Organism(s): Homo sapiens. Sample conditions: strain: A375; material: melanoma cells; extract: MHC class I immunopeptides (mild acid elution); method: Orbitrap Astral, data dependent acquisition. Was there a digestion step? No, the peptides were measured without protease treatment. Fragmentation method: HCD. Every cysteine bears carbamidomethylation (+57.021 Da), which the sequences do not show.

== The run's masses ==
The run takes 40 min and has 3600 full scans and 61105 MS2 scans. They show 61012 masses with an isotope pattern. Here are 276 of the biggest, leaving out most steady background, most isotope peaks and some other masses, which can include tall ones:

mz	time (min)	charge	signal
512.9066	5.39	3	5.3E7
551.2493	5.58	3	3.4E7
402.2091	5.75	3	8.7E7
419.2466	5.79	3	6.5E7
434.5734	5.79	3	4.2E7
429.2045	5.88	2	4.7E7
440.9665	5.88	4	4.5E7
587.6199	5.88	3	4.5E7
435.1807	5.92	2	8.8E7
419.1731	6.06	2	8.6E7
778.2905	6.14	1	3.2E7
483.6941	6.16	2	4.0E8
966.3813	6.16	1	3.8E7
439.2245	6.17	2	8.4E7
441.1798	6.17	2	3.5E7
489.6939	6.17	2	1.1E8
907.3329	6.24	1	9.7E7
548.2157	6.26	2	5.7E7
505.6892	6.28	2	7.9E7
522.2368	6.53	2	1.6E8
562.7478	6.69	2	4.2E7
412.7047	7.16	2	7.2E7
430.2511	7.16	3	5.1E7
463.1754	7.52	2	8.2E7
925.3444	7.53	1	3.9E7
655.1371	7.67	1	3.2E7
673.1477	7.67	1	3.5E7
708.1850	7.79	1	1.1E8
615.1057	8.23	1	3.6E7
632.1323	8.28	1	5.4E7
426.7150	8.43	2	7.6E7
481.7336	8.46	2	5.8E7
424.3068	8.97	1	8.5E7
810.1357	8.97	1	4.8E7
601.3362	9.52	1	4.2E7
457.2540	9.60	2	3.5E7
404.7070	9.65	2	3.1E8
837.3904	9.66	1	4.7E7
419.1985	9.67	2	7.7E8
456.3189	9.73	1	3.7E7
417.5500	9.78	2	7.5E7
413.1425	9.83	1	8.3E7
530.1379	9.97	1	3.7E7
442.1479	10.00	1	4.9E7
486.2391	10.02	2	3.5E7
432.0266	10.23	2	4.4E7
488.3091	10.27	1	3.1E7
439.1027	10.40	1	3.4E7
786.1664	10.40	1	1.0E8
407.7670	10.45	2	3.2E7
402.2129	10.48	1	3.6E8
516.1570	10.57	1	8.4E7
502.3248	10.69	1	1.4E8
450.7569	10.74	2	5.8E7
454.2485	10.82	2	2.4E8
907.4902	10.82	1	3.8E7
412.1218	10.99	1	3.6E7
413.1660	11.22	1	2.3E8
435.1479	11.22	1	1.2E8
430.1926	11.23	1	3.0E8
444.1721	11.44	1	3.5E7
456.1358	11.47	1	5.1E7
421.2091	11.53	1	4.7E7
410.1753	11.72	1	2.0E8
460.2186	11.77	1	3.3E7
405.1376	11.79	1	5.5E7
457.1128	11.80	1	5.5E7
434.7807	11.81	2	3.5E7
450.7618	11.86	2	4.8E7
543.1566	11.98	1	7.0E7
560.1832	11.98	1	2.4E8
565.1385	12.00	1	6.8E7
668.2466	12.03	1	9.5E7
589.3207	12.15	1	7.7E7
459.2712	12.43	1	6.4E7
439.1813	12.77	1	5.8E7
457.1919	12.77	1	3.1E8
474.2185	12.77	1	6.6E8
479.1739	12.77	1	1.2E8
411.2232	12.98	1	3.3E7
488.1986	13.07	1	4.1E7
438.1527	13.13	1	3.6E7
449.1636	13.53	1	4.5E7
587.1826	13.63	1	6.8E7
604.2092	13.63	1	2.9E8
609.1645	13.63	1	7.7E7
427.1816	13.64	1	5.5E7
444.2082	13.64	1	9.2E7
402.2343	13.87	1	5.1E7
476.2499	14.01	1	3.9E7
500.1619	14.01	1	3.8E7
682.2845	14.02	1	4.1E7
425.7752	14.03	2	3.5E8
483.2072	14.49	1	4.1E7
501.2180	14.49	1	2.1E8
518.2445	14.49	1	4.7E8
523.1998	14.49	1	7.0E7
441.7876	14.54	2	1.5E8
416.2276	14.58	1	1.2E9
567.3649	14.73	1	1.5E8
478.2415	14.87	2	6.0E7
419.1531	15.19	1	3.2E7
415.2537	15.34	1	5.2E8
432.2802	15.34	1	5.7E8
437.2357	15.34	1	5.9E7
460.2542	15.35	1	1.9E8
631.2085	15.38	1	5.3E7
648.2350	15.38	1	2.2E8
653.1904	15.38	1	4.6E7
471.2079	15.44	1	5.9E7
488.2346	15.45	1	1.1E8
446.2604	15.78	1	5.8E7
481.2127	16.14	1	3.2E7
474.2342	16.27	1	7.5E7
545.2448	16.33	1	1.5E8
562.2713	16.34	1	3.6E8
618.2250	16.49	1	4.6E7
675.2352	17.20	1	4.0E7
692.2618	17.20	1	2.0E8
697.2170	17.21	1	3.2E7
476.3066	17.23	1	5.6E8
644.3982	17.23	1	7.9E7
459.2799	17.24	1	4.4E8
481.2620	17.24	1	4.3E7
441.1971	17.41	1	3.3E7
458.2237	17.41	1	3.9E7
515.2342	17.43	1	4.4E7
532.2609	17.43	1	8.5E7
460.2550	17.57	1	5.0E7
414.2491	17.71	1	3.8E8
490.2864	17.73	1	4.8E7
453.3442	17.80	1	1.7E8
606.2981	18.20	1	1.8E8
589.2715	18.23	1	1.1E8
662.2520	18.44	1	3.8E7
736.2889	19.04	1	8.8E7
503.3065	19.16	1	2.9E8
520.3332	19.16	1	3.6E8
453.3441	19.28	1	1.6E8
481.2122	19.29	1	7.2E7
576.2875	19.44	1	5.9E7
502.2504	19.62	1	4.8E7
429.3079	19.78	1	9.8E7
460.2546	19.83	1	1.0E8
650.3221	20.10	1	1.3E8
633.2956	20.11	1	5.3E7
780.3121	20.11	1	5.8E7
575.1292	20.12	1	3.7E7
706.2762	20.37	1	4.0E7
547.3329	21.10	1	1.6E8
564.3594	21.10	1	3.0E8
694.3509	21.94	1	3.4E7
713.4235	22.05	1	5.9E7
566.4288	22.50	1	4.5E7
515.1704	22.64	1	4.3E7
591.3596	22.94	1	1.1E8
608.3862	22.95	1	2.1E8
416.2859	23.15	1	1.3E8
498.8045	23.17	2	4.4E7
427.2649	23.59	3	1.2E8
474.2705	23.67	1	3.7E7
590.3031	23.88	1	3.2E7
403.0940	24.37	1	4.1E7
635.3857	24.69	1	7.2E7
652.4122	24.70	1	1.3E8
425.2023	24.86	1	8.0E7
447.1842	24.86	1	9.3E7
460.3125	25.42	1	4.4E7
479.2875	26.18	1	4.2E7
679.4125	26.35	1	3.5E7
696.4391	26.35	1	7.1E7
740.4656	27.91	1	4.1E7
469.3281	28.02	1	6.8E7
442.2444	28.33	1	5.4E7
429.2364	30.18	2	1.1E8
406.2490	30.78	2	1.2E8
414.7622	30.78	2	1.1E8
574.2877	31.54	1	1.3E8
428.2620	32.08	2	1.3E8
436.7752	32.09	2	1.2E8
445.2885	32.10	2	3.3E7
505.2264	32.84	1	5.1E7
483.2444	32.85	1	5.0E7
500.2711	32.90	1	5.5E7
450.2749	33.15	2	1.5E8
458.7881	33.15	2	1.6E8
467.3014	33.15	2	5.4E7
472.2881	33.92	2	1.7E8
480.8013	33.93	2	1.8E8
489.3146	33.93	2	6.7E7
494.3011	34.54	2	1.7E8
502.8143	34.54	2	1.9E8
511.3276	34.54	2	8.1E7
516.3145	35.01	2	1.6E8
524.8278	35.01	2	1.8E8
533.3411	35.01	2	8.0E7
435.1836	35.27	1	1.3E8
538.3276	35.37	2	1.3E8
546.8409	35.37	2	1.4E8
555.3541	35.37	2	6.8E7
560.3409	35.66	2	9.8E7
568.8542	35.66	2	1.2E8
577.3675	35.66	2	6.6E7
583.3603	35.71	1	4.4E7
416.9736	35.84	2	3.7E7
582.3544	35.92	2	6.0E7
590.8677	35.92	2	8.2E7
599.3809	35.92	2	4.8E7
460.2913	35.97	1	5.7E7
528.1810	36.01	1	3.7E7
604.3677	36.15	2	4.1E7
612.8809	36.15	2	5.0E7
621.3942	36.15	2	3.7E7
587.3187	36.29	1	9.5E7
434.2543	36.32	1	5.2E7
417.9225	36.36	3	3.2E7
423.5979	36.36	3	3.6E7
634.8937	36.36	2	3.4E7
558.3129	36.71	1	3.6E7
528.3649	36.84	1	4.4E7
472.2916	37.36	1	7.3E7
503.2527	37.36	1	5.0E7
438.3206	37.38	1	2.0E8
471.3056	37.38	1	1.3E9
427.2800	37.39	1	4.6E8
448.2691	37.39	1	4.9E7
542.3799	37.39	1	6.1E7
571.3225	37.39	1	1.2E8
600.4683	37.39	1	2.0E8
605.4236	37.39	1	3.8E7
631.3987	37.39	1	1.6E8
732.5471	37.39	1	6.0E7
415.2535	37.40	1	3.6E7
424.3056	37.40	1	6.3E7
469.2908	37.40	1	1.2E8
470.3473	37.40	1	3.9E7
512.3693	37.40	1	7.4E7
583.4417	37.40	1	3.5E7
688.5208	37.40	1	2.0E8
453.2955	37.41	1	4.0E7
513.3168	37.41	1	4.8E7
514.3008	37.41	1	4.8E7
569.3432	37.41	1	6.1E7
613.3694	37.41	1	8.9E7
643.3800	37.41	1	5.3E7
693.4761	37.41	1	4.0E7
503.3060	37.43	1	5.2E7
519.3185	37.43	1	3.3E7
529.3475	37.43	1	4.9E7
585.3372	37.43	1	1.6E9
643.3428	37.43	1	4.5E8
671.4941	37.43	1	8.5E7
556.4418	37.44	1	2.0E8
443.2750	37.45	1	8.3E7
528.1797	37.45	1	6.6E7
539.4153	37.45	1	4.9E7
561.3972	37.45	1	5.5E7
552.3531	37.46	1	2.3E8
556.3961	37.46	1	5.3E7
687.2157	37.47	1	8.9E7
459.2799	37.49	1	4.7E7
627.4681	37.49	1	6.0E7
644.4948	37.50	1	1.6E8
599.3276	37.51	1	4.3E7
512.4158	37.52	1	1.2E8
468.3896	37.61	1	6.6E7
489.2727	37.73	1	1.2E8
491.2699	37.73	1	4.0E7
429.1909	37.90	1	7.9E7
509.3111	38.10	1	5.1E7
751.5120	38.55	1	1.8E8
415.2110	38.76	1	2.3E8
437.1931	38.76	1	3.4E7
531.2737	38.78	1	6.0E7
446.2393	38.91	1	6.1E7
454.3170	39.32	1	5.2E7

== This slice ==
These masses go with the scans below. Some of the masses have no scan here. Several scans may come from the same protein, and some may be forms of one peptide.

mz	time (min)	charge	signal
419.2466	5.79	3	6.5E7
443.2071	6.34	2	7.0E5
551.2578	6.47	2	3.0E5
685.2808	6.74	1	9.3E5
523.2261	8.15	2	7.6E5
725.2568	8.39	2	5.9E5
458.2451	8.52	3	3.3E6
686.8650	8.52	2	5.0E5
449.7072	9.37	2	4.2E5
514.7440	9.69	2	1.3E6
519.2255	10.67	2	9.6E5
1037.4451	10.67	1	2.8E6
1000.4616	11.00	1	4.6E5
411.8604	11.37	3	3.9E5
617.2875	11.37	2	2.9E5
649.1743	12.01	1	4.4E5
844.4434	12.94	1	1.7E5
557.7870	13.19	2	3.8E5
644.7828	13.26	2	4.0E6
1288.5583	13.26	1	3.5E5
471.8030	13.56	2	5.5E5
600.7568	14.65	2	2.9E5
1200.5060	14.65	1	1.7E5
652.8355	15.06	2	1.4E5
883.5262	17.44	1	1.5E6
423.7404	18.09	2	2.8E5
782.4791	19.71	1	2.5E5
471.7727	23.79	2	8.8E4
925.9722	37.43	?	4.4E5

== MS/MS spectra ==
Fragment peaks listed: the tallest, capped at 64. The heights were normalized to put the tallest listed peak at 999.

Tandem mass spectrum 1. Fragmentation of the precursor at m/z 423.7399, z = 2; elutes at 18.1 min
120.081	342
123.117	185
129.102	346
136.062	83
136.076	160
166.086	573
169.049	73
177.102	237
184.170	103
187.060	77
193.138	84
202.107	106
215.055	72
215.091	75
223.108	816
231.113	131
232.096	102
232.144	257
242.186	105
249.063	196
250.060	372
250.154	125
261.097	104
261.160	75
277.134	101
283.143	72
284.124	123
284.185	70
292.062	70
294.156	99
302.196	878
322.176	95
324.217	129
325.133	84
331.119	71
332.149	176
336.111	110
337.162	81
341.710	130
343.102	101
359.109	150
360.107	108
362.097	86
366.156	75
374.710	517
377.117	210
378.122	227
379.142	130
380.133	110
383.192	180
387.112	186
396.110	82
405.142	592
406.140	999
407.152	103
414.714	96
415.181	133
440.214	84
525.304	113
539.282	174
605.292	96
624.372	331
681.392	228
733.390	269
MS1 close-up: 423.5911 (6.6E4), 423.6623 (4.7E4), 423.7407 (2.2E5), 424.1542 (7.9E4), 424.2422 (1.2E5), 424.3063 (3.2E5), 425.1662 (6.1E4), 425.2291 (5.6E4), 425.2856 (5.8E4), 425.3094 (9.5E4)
Fragment ions: y2 at 223.108, y1 at 166.086, immonium F at 120.081, b6 at 624.372, y7 at 733.390, b7 at 681.392, internal-DPAV at 383.192, internal-DPA at 284.124, b5 at 525.304, b2 at 242.186, y6 at 605.292, y3 at 322.176
Candidate sequences: {"IKDPAVGF": "99%"}
From: Lysosomal acid glucosylceramidase (GBA1, P04062)

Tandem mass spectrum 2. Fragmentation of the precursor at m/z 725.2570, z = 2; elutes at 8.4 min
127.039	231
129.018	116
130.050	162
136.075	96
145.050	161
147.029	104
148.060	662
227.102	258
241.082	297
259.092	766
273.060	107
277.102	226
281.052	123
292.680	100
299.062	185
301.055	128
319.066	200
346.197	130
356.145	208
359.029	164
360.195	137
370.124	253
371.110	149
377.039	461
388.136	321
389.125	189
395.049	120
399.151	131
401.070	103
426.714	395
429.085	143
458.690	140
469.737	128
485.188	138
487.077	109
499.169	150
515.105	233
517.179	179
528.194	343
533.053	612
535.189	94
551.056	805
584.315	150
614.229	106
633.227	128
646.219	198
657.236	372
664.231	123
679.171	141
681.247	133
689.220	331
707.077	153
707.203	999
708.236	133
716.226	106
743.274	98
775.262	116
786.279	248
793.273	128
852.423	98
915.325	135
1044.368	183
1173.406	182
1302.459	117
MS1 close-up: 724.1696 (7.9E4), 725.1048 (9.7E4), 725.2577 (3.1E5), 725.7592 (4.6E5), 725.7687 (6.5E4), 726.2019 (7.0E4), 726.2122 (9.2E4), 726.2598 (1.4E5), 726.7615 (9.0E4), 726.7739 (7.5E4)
Fragment ions: y2-18 at 259.092, y1 at 148.060, b6 at 657.236, b5 at 528.194, y3-18 at 388.136, b7 at 786.279, y2 at 277.102, internal-PEE at 356.145, y5-18 at 646.219, b9 at 1044.368, b10 at 1173.406, y4-18 at 517.179, y1-18 at 130.050, internal-PEEE at 485.188, b8 at 915.325, b4 at 399.151, y6 at 793.273, y5 at 664.231, b11 at 1302.459, y6-18 at 775.262, internal-PEEEE at 614.229, internal-PEEEEE at 743.274, y4 at 535.189
Candidate sequences: {"GDPEEEEEEEEE": "99%"}
From: Cytochrome b-c1 complex subunit 6-like, mitochondrial (UQCRHL, A0A096LP55) (or a close relative)

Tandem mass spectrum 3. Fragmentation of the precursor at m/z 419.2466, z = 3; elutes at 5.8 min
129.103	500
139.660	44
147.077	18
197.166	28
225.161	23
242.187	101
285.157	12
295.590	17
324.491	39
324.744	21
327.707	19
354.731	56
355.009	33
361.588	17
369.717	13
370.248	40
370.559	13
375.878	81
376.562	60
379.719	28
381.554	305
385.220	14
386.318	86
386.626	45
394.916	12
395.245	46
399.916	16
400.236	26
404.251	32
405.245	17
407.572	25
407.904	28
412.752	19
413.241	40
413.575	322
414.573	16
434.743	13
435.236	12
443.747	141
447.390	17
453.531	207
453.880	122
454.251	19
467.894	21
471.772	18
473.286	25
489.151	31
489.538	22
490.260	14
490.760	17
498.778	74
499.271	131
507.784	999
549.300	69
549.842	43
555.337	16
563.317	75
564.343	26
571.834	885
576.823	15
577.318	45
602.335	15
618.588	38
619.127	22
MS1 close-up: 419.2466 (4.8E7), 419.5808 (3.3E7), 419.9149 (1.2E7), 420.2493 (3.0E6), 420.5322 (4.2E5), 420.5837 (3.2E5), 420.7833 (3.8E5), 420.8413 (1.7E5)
Fragment ions: y8^2+ at 507.784, y9^2+ at 571.834, p-17^3+ at 413.575, y9^3+ at 381.554, y7^2+ at 443.747, y8-17^2+ at 499.271, b2 at 242.187, y9-17^2+ at 563.317, y8-18^2+ at 498.778, p-18^3+ at 413.241, b3 at 370.248, y6^2+ at 379.719, y4 at 473.286, b2-17 at 225.161, b5^2+ at 327.707, y1 at 147.077, b9^2+ at 555.337, y5 at 602.335, y3-17 at 385.220, y7-18^2+ at 434.743, y7-17^2+ at 435.236
Candidate sequences: {"IKQQREARVQ": "99%"}
From: Glucose-6-phosphate isomerase (GPI, P06744)

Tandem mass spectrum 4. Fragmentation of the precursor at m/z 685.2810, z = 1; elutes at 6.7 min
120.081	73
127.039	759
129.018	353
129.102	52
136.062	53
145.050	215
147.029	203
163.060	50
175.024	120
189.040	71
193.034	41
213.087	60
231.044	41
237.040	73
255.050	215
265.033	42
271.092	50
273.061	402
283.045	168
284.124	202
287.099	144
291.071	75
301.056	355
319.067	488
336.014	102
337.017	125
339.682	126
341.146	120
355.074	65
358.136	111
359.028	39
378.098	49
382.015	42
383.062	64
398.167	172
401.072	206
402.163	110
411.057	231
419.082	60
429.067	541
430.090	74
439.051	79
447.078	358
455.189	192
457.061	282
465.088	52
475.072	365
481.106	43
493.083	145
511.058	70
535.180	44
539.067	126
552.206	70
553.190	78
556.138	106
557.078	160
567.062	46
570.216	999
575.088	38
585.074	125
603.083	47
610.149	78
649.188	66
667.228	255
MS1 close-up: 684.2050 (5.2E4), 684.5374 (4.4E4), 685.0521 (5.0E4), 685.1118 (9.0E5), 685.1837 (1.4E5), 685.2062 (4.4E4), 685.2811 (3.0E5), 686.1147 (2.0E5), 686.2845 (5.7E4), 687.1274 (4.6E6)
Fragment ions: b7 at 570.216, b3 at 284.124, b6 at 455.189, b5 at 398.167, b4 at 341.146, y5 at 402.163, b7-18 at 552.206, b2 at 213.087
Candidate sequences: {"DPAGGGDP": "95%"}
From: Cytochrome c oxidase subunit 1 (MT-CO1, P00395)

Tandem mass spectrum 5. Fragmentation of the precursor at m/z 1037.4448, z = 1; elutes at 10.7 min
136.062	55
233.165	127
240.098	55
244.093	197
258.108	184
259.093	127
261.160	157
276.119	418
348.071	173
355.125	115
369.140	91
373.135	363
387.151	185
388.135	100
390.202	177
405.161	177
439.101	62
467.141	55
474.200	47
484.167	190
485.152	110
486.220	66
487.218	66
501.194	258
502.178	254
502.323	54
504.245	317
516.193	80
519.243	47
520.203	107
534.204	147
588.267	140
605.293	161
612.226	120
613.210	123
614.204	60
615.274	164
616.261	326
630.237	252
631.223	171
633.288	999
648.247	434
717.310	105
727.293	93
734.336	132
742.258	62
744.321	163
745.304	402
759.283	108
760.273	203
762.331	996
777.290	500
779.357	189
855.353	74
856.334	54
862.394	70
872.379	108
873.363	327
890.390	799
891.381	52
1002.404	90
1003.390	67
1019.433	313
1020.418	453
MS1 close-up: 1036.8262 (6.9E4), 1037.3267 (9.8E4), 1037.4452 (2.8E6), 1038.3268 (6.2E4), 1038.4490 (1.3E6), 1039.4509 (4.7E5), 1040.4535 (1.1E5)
Fragment ions: b5 at 633.288, b6 at 762.331, b7 at 890.390, y6 at 777.290, p-17 at 1020.418, y5 at 648.247, y2 at 276.119, b6-17 at 745.304, internal-ENE at 373.135, b7-17 at 873.363, b5-17 at 616.261, b4 at 504.245, p-18 at 1019.433, internal-NEEQ at 501.194, internal-ENEE at 502.178, y5-18 at 630.237, internal-EN at 244.093, y3-18 at 387.151, y2-18 at 258.108, y3 at 405.161, b3 at 390.202, y5-17 at 631.223, b5-18 at 615.274, b6-18 at 744.321, a5 at 605.293, b2 at 261.160, y4 at 534.204, a6 at 734.336, internal-EE at 259.093, a2 at 233.165, internal-ENE-18 at 355.125, y6-18 at 759.283, b7-18 at 872.379, y4-18 at 516.193, a7 at 862.394, b4-17 at 487.218, internal-IENE at 486.220, b7 isotope at 891.381
Candidate sequences: {"FIENEEQE": "99%"}
From: Annexin A1 (ANXA1, P04083)

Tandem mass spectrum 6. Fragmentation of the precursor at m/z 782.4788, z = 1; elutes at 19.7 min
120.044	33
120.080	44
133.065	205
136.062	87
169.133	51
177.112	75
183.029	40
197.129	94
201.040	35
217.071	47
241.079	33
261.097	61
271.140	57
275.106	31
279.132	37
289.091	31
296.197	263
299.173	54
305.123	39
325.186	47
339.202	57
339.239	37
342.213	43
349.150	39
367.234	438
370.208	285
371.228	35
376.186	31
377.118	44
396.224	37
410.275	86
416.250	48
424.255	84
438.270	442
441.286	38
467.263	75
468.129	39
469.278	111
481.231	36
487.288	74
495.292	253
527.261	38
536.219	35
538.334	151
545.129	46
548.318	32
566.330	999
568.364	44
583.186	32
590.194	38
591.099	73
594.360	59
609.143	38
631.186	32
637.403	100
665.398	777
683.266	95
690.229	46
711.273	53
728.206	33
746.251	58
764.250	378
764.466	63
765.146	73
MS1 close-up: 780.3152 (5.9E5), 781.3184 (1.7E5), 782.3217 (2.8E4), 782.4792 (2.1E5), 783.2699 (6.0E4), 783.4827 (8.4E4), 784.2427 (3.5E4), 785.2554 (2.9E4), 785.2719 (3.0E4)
Fragment ions: b7 at 566.330, b8 at 665.398, b5 at 438.270, b4 at 367.234, b3 at 296.197, b6 at 495.292, a7 at 538.334, a8 at 637.403, b2 at 197.129, a5 at 410.275, y6 at 487.288, p-18 at 764.466, internal-AAGA at 271.140, internal-VAAG at 299.173, a2 at 169.133, y5 at 416.250, a4 at 339.239, b7-18 at 548.318
Candidate sequences: {"PVVAAGAVV": "99%"}
From: Sialidase-1 (NEU1, Q99519)

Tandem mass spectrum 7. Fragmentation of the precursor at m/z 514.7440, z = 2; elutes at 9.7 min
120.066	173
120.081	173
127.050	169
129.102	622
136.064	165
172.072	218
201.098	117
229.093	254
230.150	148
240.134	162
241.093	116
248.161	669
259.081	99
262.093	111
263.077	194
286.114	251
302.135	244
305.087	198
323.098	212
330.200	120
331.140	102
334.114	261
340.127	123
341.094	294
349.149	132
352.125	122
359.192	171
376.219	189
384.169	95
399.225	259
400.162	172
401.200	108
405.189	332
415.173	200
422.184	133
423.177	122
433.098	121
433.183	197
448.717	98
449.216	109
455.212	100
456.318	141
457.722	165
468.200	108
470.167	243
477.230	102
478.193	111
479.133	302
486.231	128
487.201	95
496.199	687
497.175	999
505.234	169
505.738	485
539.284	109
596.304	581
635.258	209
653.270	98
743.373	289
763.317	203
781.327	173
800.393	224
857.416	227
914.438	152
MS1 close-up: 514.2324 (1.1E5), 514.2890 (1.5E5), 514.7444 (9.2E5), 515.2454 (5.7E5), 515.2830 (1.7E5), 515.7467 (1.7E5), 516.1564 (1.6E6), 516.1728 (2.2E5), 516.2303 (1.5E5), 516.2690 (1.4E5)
Fragment ions: y2 at 248.161, y5 at 596.304, p-18^2+ at 505.738, a6 at 405.189, y6 at 743.373, b4 at 229.093, b5 at 286.114, y8 at 857.416, y7 at 800.393, b3 at 172.072, b8-18 at 635.258, b9-18 at 763.317, b6-18 at 415.173, b6 at 433.183, y3 at 376.219, y1 at 120.066, immonium F at 120.081, b9 at 781.327, y3-17 at 359.192, y9^2+ at 457.722, y9 at 914.438, y2-18 at 230.150, internal-GYQ at 349.149, y10^2+ at 486.231, a4 at 201.098, y9-18^2+ isotope at 449.216, y4 at 539.284, y10-18^2+ at 477.230, b10^2+ at 455.212, b8 at 653.270, y9-18^2+ at 448.717
Candidate sequences: {"GGGGGFGYQKT": "99%"}
From: ATP-dependent RNA helicase DDX18 (DDX18, Q9NVP1)

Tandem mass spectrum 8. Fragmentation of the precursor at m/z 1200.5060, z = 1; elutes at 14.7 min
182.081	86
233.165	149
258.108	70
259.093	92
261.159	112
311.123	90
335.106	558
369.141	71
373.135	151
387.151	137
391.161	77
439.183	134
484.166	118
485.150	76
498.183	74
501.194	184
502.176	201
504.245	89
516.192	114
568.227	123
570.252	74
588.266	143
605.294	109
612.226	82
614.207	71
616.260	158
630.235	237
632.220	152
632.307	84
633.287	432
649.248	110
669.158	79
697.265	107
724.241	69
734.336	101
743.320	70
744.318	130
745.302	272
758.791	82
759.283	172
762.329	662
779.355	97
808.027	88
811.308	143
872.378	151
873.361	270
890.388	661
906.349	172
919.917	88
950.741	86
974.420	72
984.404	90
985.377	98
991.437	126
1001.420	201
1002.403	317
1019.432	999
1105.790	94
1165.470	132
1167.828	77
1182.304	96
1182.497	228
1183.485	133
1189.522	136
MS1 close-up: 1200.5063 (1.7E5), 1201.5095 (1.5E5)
Against scan 5, the neutral mass is about 163.06 Da heavier. Recurring here: scan 5's b2, b4, b5, b6 and b7. Shifted by that mass: that scan's y2 to 439.183 (y3 here), y3 to 568.227 (y4 here), y4 to 697.265 (y5 here), y5 to 811.308 (y6 here).
Fragment ions: b8 at 1019.432, b6 at 762.329, b7 at 890.388, b5 at 633.287, b8-17 at 1002.403, b6-17 at 745.302, b7-17 at 873.361, p-18 at 1182.497, b8-18 at 1001.420, internal-ENEE at 502.176, internal-NEEQ at 501.194, b5-17 at 616.260, internal-ENE at 373.135, b7-18 at 872.378, a2 at 233.165, y6 at 811.308, internal-EEQ at 387.151, y3 at 439.183, p-17 at 1183.485, b6-18 at 744.318, a8 at 991.437, y4 at 568.227, internal-EEQE at 516.192, b2 at 261.159, a5 at 605.294, y5 at 697.265, a6 at 734.336, internal-EE at 259.093, y2 at 311.123, b4 at 504.245, y1 at 182.081, internal-EEQ-18 at 369.141, internal-EQ at 258.108
Candidate sequences: {"FIENEEQEY": "99%"}
From: Annexin A1 (ANXA1, P04083)

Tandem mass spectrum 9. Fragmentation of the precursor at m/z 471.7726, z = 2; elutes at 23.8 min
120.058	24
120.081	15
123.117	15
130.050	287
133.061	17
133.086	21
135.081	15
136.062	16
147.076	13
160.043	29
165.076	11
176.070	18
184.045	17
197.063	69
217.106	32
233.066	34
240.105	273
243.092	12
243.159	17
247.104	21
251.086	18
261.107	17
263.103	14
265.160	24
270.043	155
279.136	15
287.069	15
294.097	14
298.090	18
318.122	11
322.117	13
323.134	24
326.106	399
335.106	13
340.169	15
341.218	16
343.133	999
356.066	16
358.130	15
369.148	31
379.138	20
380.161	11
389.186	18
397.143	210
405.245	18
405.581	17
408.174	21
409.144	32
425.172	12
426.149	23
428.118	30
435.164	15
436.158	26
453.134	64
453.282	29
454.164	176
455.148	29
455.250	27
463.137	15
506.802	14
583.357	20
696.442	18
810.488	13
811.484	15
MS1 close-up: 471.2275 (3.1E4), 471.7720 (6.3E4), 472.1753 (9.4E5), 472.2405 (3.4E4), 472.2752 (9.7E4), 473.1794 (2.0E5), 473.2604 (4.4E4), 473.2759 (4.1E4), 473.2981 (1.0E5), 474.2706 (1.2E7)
Fragment ions: y2 at 247.104, b5 at 583.357, b6 at 696.442, y1 at 133.061, b3 at 341.218, b7 at 810.488
Candidate sequences: {"NLINKLNN": "65%", "KVNQIINN": "15%", "anything else": "20%"}
From: Bifunctional methylenetetrahydrofolate dehydrogenase/cyclohydrolase, mitochondrial (MTHFD2, P13995), if the peptide is right

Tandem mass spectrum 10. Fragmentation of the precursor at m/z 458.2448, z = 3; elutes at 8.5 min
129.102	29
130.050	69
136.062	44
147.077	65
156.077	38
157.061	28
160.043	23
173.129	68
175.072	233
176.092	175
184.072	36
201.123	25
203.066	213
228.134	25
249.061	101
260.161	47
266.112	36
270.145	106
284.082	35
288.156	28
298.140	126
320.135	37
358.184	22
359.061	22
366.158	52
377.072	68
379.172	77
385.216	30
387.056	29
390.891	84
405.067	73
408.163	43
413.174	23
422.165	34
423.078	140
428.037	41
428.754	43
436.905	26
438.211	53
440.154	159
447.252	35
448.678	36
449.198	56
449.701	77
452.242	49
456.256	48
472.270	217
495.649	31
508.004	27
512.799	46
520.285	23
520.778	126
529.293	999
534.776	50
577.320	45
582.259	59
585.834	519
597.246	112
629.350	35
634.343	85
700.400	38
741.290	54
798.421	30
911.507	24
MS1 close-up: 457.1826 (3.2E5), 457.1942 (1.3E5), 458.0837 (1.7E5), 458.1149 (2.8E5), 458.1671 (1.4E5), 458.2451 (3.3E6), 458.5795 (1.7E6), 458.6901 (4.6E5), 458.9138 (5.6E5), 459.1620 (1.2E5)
Fragment ions: y9^2+ at 529.293, y10^2+ at 585.834, a2 at 175.072, y8^2+ at 472.270, b2 at 203.066, b3-18 at 298.140, y9-17^2+ at 520.778, y10^3+ at 390.891, y1-17 at 130.050, internal-SI-28 at 173.129, y1 at 147.077, p-18^3+ at 452.242, y2 at 260.161, y10-17^2+ at 577.320, y7^2+ at 428.754, y6 at 700.400, y11^2+ at 629.350, a3 at 288.156, internal-SI at 201.123, internal-IN at 228.134, y9-18^2+ at 520.285, internal-NSR at 358.184
Candidate sequences: {"DSINSRPSQKLQ": "99%"}
From: Deoxycytidylate deaminase (DCTD, P32321)

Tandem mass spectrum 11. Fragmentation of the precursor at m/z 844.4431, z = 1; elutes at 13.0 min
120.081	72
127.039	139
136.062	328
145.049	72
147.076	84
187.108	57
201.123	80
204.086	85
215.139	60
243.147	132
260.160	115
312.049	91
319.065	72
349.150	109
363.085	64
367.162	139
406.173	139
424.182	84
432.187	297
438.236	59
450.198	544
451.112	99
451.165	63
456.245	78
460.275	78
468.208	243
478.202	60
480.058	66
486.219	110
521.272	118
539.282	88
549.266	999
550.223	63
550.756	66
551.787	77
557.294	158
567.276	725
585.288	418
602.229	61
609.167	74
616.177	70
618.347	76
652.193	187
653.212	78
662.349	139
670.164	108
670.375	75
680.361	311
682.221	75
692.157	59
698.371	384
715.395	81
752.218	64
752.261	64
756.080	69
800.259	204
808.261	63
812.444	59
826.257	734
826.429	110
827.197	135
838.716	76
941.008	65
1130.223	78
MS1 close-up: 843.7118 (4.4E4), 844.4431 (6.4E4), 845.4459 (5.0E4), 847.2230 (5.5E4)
Fragment ions: b6-18 at 567.276, b6 at 585.288, b7 at 698.371, b7-18 at 680.361, b5-18 at 468.208, a6 at 557.294, b4-18 at 367.162, y2 at 260.160, b5 at 486.219, p-18 at 826.429, y1 at 147.076, y7 at 715.395, internal-PGTTV at 456.245, y4 at 460.275, y6 at 618.347, a7 at 670.375
Candidate sequences: {"EPGTTVLQ": "99%"}
From: NADH-ubiquinone oxidoreductase 75 kDa subunit, mitochondrial (NDUFS1, P28331)

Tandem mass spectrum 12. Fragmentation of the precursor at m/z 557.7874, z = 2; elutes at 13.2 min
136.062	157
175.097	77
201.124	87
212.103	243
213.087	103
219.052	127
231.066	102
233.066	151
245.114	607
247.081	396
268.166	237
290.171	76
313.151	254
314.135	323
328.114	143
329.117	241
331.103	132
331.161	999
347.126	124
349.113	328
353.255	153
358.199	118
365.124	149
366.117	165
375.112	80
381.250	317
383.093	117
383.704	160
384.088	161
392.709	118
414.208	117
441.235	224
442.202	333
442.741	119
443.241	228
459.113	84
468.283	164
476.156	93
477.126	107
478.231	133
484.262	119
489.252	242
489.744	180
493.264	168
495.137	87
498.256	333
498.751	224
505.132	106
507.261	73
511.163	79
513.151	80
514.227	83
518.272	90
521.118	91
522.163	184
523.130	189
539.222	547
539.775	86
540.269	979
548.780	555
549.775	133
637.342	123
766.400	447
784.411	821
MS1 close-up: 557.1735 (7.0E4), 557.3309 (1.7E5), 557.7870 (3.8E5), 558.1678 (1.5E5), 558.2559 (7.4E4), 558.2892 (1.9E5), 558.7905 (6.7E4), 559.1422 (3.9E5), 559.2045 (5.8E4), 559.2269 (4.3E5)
Fragment ions: y3 at 331.161, b6 at 784.411, p-18^2+ at 548.780, b6-18 at 766.400, b8^2+ at 498.256, y3-17 at 314.135, y3-18 at 313.151, b8-18^2+ at 489.252, b8^2+ isotope at 498.751, b7^2+ at 441.235, b8-17^2+ at 489.744, y8^2+ at 493.264, b6-18^2+ at 383.704, y4 at 478.231, b5 at 637.342, y7^2+ at 442.741, y8-18^2+ at 484.262, b6^2+ at 392.709, b2-18 at 213.087
Candidate sequences: {"ETHRLFPNT": "99%"}
From: Lysosomal acid glucosylceramidase (GBA1, P04062)

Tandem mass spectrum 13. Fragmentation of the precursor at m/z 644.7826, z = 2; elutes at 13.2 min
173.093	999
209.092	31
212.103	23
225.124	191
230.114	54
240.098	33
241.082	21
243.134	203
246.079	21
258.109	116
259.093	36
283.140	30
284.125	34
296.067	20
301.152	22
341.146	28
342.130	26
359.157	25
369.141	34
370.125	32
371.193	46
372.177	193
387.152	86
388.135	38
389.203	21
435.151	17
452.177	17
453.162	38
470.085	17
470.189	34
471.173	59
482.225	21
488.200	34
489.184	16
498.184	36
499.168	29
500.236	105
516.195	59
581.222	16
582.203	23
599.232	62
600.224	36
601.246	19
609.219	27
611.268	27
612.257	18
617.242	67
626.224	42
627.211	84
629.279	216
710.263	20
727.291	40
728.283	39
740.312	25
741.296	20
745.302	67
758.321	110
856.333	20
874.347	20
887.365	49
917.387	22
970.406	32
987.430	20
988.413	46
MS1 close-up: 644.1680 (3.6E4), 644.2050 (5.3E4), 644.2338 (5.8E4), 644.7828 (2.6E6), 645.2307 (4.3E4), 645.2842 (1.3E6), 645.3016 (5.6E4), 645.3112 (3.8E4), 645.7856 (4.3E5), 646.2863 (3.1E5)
Fragment ions: y2 at 173.093, b5 at 629.279, b2 at 243.134, b3 at 372.177, b2-18 at 225.124, internal-EQ at 258.109, b6 at 758.321, b4 at 500.236, internal-EQE at 387.152, internal-EQEE at 516.195, internal-TQ at 230.114, b7 at 887.365, internal-LEQ at 371.193, b8 at 988.413, internal-EEE at 388.135, internal-EE at 259.093, y3-17 at 284.125, internal-EETQ at 488.200, internal-EQE-18 at 369.141, internal-EQ-18 at 240.098, internal-EEE-18 at 370.125, b8-18 at 970.406, y3-18 at 283.140, internal-ETQ-18 at 341.146, b5-18 at 611.268, b6-18 at 740.312, internal-ETQ at 359.157, internal-TQ-18 at 212.103, y8 at 917.387, y3 at 301.152, internal-EE-18 at 241.082, b4-18 at 482.225, b6-17 at 741.296, b5-17 at 612.257, internal-EEET at 489.184
Candidate sequences: {"[Acetyl]-SLEQEEETQPG": "99%"}
From: Sideroflexin-4 (SFXN4, Q6P4A7)

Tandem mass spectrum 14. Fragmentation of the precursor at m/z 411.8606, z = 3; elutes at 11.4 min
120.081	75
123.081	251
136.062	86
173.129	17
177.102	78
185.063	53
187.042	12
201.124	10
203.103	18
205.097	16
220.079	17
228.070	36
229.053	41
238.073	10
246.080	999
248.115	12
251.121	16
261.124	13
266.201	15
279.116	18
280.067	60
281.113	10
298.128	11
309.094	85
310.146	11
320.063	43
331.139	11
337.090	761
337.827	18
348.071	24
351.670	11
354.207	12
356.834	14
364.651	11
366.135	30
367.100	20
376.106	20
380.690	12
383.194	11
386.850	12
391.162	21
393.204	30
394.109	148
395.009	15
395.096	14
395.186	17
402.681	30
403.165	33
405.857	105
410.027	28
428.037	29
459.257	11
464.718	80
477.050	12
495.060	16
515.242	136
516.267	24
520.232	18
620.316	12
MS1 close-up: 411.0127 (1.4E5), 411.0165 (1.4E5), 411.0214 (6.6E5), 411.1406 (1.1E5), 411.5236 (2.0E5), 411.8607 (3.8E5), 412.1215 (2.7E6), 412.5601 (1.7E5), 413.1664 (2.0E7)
Fragment ions: y8^2+ at 515.242, p-18^3+ at 405.857, y7^2+ at 464.718, a2 at 177.102, immonium F at 120.081, b2 at 205.097, y7^3+ at 310.146, y5^2+ at 351.670, y2 at 281.113
Candidate sequences: {"GFTPEHQRDF": "90%"}
From: Lysosomal acid glucosylceramidase (GBA1, P04062)

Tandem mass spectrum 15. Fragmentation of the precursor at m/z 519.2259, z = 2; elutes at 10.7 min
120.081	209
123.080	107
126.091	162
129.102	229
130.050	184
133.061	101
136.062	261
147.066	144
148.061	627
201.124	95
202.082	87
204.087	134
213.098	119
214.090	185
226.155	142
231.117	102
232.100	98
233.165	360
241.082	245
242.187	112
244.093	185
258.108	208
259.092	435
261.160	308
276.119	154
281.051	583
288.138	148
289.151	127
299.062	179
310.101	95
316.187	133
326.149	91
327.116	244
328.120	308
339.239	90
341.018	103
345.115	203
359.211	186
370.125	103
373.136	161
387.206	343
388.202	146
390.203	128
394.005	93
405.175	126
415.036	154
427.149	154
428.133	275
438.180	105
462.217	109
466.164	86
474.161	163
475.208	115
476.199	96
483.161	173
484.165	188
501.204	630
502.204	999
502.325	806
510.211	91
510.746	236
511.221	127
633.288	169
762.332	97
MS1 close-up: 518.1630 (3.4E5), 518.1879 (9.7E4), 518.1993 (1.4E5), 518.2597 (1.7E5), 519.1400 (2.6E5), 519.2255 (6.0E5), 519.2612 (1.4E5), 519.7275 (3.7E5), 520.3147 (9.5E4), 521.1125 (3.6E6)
Same neutral mass as scan 5, at another charge and at about the same time. Recurring here: that scan's b2, b3, b5, b6 and y2.
Fragment ions: y1 at 148.061, y2-17 at 259.092, a2 at 233.165, b2 at 261.160, immonium F at 120.081, y2-18 at 258.108, y1-18 at 130.050, b5 at 633.288, internal-ENE at 373.136, y2 at 276.119, b3 at 390.203, b6 at 762.332
Candidate sequences: {"FIENEEQE": "99%"}
From: Annexin A1 (ANXA1, P04083)

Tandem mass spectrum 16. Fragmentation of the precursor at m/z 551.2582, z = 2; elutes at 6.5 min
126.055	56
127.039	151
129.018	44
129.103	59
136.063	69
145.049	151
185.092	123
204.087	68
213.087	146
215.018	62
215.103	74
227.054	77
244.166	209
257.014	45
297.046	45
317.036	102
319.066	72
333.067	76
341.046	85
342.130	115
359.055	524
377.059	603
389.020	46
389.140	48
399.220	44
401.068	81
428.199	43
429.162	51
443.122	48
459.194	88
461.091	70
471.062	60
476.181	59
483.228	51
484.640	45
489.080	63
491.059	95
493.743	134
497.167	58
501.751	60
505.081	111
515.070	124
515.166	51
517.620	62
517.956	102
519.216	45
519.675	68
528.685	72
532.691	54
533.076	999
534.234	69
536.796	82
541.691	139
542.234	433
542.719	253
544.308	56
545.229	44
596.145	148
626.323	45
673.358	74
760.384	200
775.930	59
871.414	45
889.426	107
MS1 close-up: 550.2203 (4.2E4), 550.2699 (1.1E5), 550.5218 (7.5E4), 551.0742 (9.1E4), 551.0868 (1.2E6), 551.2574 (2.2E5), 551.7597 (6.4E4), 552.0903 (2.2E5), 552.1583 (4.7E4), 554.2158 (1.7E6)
Fragment ions: y2 at 244.166, y7 at 760.384, b2 at 213.087, y9^2+ at 493.743, a2 at 185.092, b3 at 342.130, y8 at 889.426, y6 at 673.358, y1-18 at 129.103, y5 at 544.308, b4 at 429.162, y8-18 at 871.414, y4-17 at 399.220
Candidate sequences: {"DPESEQTAPK": "99%"}
From: Rho GTPase-activating protein 31 (ARHGAP31, Q2M1Z3)

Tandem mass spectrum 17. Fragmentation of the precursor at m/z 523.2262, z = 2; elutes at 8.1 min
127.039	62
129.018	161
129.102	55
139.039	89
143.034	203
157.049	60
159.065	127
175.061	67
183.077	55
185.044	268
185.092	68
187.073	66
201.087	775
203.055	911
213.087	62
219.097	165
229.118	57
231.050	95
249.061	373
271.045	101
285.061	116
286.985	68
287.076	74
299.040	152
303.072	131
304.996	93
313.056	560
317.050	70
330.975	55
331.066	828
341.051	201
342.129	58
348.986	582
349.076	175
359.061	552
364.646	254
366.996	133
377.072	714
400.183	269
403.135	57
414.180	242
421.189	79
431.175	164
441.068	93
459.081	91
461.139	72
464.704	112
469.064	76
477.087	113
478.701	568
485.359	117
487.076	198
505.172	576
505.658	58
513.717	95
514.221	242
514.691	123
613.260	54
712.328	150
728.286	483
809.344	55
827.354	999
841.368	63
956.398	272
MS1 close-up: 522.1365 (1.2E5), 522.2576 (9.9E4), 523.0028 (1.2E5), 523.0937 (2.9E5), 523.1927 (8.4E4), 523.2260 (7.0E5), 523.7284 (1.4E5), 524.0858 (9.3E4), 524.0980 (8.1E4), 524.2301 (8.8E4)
Fragment ions: b7 at 827.354, y2-18 at 201.087, b8^2+ at 478.701, b6 at 728.286, b8 at 956.398, b6^2+ at 364.646, p-18^2+ at 514.221, b7^2+ at 414.180, y2 at 219.097, internal-PERDDV at 712.328, a2 at 185.092, b2 at 213.087, b3 at 342.129, b7-18 at 809.344, b5 at 613.260
Candidate sequences: {"DPERDDVEA": "99%"}
From: Protein SCO2 homolog, mitochondrial (SCO2, O43819)

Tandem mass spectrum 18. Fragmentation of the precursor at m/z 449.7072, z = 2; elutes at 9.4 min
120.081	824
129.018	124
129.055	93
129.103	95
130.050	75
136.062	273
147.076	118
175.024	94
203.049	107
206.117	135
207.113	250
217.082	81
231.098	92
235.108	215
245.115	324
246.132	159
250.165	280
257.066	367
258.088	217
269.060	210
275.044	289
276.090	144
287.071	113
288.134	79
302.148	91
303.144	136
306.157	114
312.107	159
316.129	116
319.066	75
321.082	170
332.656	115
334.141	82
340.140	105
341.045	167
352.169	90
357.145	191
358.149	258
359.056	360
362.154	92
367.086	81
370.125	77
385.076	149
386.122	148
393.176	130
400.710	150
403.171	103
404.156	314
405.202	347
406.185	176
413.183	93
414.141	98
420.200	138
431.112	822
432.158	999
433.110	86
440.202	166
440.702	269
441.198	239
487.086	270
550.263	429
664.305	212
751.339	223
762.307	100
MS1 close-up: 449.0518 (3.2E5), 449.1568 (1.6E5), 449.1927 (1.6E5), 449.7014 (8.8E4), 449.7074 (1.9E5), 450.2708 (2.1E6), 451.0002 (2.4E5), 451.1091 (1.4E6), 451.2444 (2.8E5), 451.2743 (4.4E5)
Fragment ions: immonium F at 120.081, y5 at 550.263, y2 at 245.115, p-18^2+ at 440.702, a2 at 207.113, p-17^2+ at 441.198, b2 at 235.108, y6 at 664.305, internal-NPAH at 420.200, y6^2+ at 332.656, internal-PAH at 306.157, y1-18 at 130.050
Candidate sequences: {"FSNPAHPE": "98%"}
From: Sialidase-1 (NEU1, Q99519)

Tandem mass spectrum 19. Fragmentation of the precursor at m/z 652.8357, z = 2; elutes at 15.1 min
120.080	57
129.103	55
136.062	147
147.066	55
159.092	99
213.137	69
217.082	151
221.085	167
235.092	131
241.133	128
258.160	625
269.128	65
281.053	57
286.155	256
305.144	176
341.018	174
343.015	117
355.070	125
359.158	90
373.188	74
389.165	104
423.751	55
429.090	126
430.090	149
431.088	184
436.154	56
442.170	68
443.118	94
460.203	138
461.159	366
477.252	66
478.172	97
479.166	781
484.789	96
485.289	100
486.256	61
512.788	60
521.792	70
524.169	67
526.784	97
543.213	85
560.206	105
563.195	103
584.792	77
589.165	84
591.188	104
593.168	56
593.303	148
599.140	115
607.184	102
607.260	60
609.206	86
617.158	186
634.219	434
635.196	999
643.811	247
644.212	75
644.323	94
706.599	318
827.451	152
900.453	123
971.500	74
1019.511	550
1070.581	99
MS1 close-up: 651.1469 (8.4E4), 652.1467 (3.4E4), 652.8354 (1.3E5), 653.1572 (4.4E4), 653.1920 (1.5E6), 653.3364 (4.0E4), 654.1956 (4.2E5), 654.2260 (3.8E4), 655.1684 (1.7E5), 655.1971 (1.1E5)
Fragment ions: a2 at 258.160, y10 at 1019.511, b2 at 286.155, b7 at 827.451, y2-18 at 217.082, b11^2+ at 593.303, y5-18 at 460.203, y2 at 235.092, immonium W at 159.092, b10 at 1070.581, b10-18^2+ at 526.784, p-17^2+ at 644.323, internal-GSVD at 359.158, b11-17^2+ at 584.792, b9 at 971.500, b3 at 373.188, b9-18^2+ at 477.252, b9^2+ at 486.256
Candidate sequences: {"WVSGRQIGSVDT": "99%"}
From: Sialidase-1 (NEU1, Q99519)

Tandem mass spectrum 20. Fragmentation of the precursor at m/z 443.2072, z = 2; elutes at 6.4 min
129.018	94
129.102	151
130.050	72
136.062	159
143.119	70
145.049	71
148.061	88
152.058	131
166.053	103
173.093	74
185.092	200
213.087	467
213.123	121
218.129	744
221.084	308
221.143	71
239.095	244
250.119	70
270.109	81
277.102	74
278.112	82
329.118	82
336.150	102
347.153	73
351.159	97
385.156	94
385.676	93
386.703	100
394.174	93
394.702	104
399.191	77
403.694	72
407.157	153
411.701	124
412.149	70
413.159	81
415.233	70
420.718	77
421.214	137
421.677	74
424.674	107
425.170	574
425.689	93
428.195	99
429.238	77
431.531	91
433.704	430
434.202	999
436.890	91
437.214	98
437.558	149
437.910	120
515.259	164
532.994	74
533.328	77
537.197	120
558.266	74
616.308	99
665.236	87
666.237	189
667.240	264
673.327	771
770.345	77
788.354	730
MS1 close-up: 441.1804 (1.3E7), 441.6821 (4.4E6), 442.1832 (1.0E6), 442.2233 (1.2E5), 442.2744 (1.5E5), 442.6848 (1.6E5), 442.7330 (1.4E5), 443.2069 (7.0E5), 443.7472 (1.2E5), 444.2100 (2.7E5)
Fragment ions: p-18^2+ at 434.202, y7 at 673.327, y8 at 788.354, b2 at 213.087, a2 at 185.092, y5 at 515.259, y6 at 616.308, b8^2+ at 385.676, b3 at 270.109, b8 at 770.345, y2 at 173.093
Candidate sequences: {"PDGTGREGP": "99%"}
From: Protein transport protein Sec16A (SEC16A, O15027)

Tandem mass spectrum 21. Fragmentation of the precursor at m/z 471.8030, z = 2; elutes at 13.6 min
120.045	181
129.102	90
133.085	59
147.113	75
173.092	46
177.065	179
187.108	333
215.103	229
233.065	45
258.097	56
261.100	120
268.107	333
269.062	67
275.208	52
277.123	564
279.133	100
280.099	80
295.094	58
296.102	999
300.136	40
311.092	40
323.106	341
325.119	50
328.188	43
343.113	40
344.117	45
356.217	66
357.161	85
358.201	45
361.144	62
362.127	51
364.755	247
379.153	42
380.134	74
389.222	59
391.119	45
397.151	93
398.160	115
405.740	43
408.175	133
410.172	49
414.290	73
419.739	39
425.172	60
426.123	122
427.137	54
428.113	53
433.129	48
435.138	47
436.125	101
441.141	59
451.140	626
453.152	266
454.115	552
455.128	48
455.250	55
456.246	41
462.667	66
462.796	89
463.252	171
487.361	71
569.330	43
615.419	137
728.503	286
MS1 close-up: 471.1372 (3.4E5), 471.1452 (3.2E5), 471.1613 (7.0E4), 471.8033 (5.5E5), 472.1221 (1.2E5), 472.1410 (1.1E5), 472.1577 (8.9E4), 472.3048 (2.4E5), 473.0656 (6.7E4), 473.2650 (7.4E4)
Fragment ions: a2 at 187.108, y6 at 728.503, y6^2+ at 364.755, b2 at 215.103, y5 at 615.419, y1-18 at 129.102, p-18^2+ at 462.796, y1 at 147.113, y7^2+ at 414.290, y4 at 487.361, y2 at 275.208, b3 at 328.188, b5 at 569.330, b4 at 456.246
Candidate sequences: {"DVIQIVKK": "99%"}
From: Developmentally-regulated GTP-binding protein 1 (DRG1, Q9Y295) (or a close relative)

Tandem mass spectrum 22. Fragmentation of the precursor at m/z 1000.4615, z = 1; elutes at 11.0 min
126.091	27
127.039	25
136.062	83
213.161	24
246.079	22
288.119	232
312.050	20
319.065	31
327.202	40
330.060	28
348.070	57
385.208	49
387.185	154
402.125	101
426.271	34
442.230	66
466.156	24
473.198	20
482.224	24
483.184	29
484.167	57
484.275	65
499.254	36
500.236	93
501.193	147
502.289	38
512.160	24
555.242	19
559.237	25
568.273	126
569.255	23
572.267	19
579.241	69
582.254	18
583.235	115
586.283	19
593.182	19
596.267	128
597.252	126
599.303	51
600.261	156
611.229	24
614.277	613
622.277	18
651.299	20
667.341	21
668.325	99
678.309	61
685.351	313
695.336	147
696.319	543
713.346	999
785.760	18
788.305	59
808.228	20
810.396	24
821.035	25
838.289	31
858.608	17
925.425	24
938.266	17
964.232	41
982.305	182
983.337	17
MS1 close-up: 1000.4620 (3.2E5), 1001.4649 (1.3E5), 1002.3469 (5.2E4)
Fragment ions: b7 at 713.346, b6 at 614.277, b7-17 at 696.319, a7 at 685.351, y3 at 288.119, y4 at 387.185, b7-18 at 695.336, b6-18 at 596.267, b6-17 at 597.252, internal-NDGD at 402.125, b4 at 442.230, y8 at 788.305, b3 at 327.202, b5 at 499.254, y6 at 559.237, b5-17 at 482.224, b9 at 925.425, b8 at 810.396, b2 at 213.161, a6 at 586.283
Candidate sequences: {"IVNDGDVPDG": "99%"}
From: Sialidase-1 (NEU1, Q99519)

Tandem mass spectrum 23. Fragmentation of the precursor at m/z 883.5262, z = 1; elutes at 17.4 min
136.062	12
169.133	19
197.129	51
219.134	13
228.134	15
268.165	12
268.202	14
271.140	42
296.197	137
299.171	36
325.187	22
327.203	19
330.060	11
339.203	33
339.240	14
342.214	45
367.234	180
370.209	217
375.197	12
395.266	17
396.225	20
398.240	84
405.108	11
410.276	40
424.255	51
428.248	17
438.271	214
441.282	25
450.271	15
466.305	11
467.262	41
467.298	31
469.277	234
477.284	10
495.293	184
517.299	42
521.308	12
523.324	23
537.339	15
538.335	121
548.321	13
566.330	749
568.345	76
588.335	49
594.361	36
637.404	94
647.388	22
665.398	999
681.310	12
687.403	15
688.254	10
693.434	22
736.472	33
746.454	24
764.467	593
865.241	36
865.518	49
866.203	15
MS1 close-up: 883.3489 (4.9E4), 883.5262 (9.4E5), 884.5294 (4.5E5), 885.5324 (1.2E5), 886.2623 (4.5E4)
Compared with scan 6, the neutral mass is about 101.05 Da heavier. Recurring here: scan 6's b2, b3, b4, b5, b6, b7 and b8. Moved by the same mass: that scan's y5 to 517.299 (y6 here), y6 to 588.335 (y7 here).
Fragment ions: b8 at 665.398, b7 at 566.330, b9 at 764.467, b5 at 438.271, b6 at 495.293, b4 at 367.234, b3 at 296.197, a7 at 538.335, a8 at 637.404, b2 at 197.129, y7 at 588.335, p-18 at 865.518, y6 at 517.299, internal-AAGA at 271.140, a5 at 410.276, internal-VAAG at 299.171, a9 at 736.472, a6 at 467.298, b9-18 at 746.454, b8-18 at 647.388, internal-GAVV at 327.203, a2 at 169.133, y5-18 at 428.248, y8 at 687.403, internal-GAV at 228.134, a4 at 339.240, a3 at 268.202, b7-18 at 548.321, y2 at 219.134, b6-18 at 477.284
Candidate sequences: {"PVVAAGAVVT": "99%"}
From: Sialidase-1 (NEU1, Q99519)

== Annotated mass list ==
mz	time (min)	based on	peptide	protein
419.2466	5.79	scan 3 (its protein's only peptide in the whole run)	IKQQREARVQ	GPI (rests on one peptide)
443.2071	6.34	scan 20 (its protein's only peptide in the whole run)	PDGTGREGP	SEC16A (rests on one peptide)
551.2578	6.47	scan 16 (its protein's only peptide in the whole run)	DPESEQTAPK	ARHGAP31 (rests on one peptide)
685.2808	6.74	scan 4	DPAGGGDP	MT-CO1
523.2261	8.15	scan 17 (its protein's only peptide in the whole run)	DPERDDVEA	SCO2 (rests on one peptide)
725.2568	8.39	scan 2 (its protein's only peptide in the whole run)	GDPEEEEEEEEE	UQCRHL (or a close relative) (rests on one peptide)
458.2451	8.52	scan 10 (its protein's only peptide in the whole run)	DSINSRPSQKLQ	DCTD (rests on one peptide)
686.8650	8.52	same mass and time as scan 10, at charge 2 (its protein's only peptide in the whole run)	DSINSRPSQKLQ	DCTD (rests on one peptide)
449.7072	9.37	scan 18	FSNPAHPE	NEU1
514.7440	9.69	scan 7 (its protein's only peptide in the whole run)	GGGGGFGYQKT	DDX18 (rests on one peptide)
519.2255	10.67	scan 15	FIENEEQE	ANXA1
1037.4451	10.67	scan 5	FIENEEQE	ANXA1
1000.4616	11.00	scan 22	IVNDGDVPDG	NEU1
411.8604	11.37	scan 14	GFTPEHQRDF	GBA1
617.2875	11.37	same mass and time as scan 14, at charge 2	GFTPEHQRDF	GBA1
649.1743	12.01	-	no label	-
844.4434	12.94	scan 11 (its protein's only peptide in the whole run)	EPGTTVLQ	NDUFS1 (rests on one peptide)
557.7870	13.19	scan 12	ETHRLFPNT	GBA1
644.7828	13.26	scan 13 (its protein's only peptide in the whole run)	[Acetyl]-SLEQEEETQPG	SFXN4 (rests on one peptide)
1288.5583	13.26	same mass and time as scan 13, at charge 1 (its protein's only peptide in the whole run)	[Acetyl]-SLEQEEETQPG	SFXN4 (rests on one peptide)
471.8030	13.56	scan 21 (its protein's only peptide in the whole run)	DVIQIVKK	DRG1 (or a close relative) (rests on one peptide)
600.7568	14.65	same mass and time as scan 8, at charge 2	FIENEEQEY	ANXA1
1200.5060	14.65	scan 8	FIENEEQEY	ANXA1
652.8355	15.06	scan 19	WVSGRQIGSVDT	NEU1
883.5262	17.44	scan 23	PVVAAGAVVT	NEU1
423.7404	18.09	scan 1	IKDPAVGF	GBA1
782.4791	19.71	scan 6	PVVAAGAVV	NEU1
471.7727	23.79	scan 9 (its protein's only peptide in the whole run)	NLINKLNN (uncertain)	MTHFD2, if the peptide is right (rests on one peptide)
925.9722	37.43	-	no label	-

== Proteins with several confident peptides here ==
- Scans 1, 12 and 14: 3 peptides of Lysosomal acid glucosylceramidase (GBA1, P04062). These scans cover residues 289-298, 365-373 and 511-518 of its 536 residues.
- Scans 5, 8 and 15: 2 peptides of Annexin A1 (ANXA1, P04083). These scans cover residues 13-21 of its 346 residues.
- Scans 6, 18, 19, 22 and 23: 5 peptides of Sialidase-1 (NEU1, Q99519). These scans cover residues 65-76, 127-136, 316-325 and 332-339 of its 415 residues.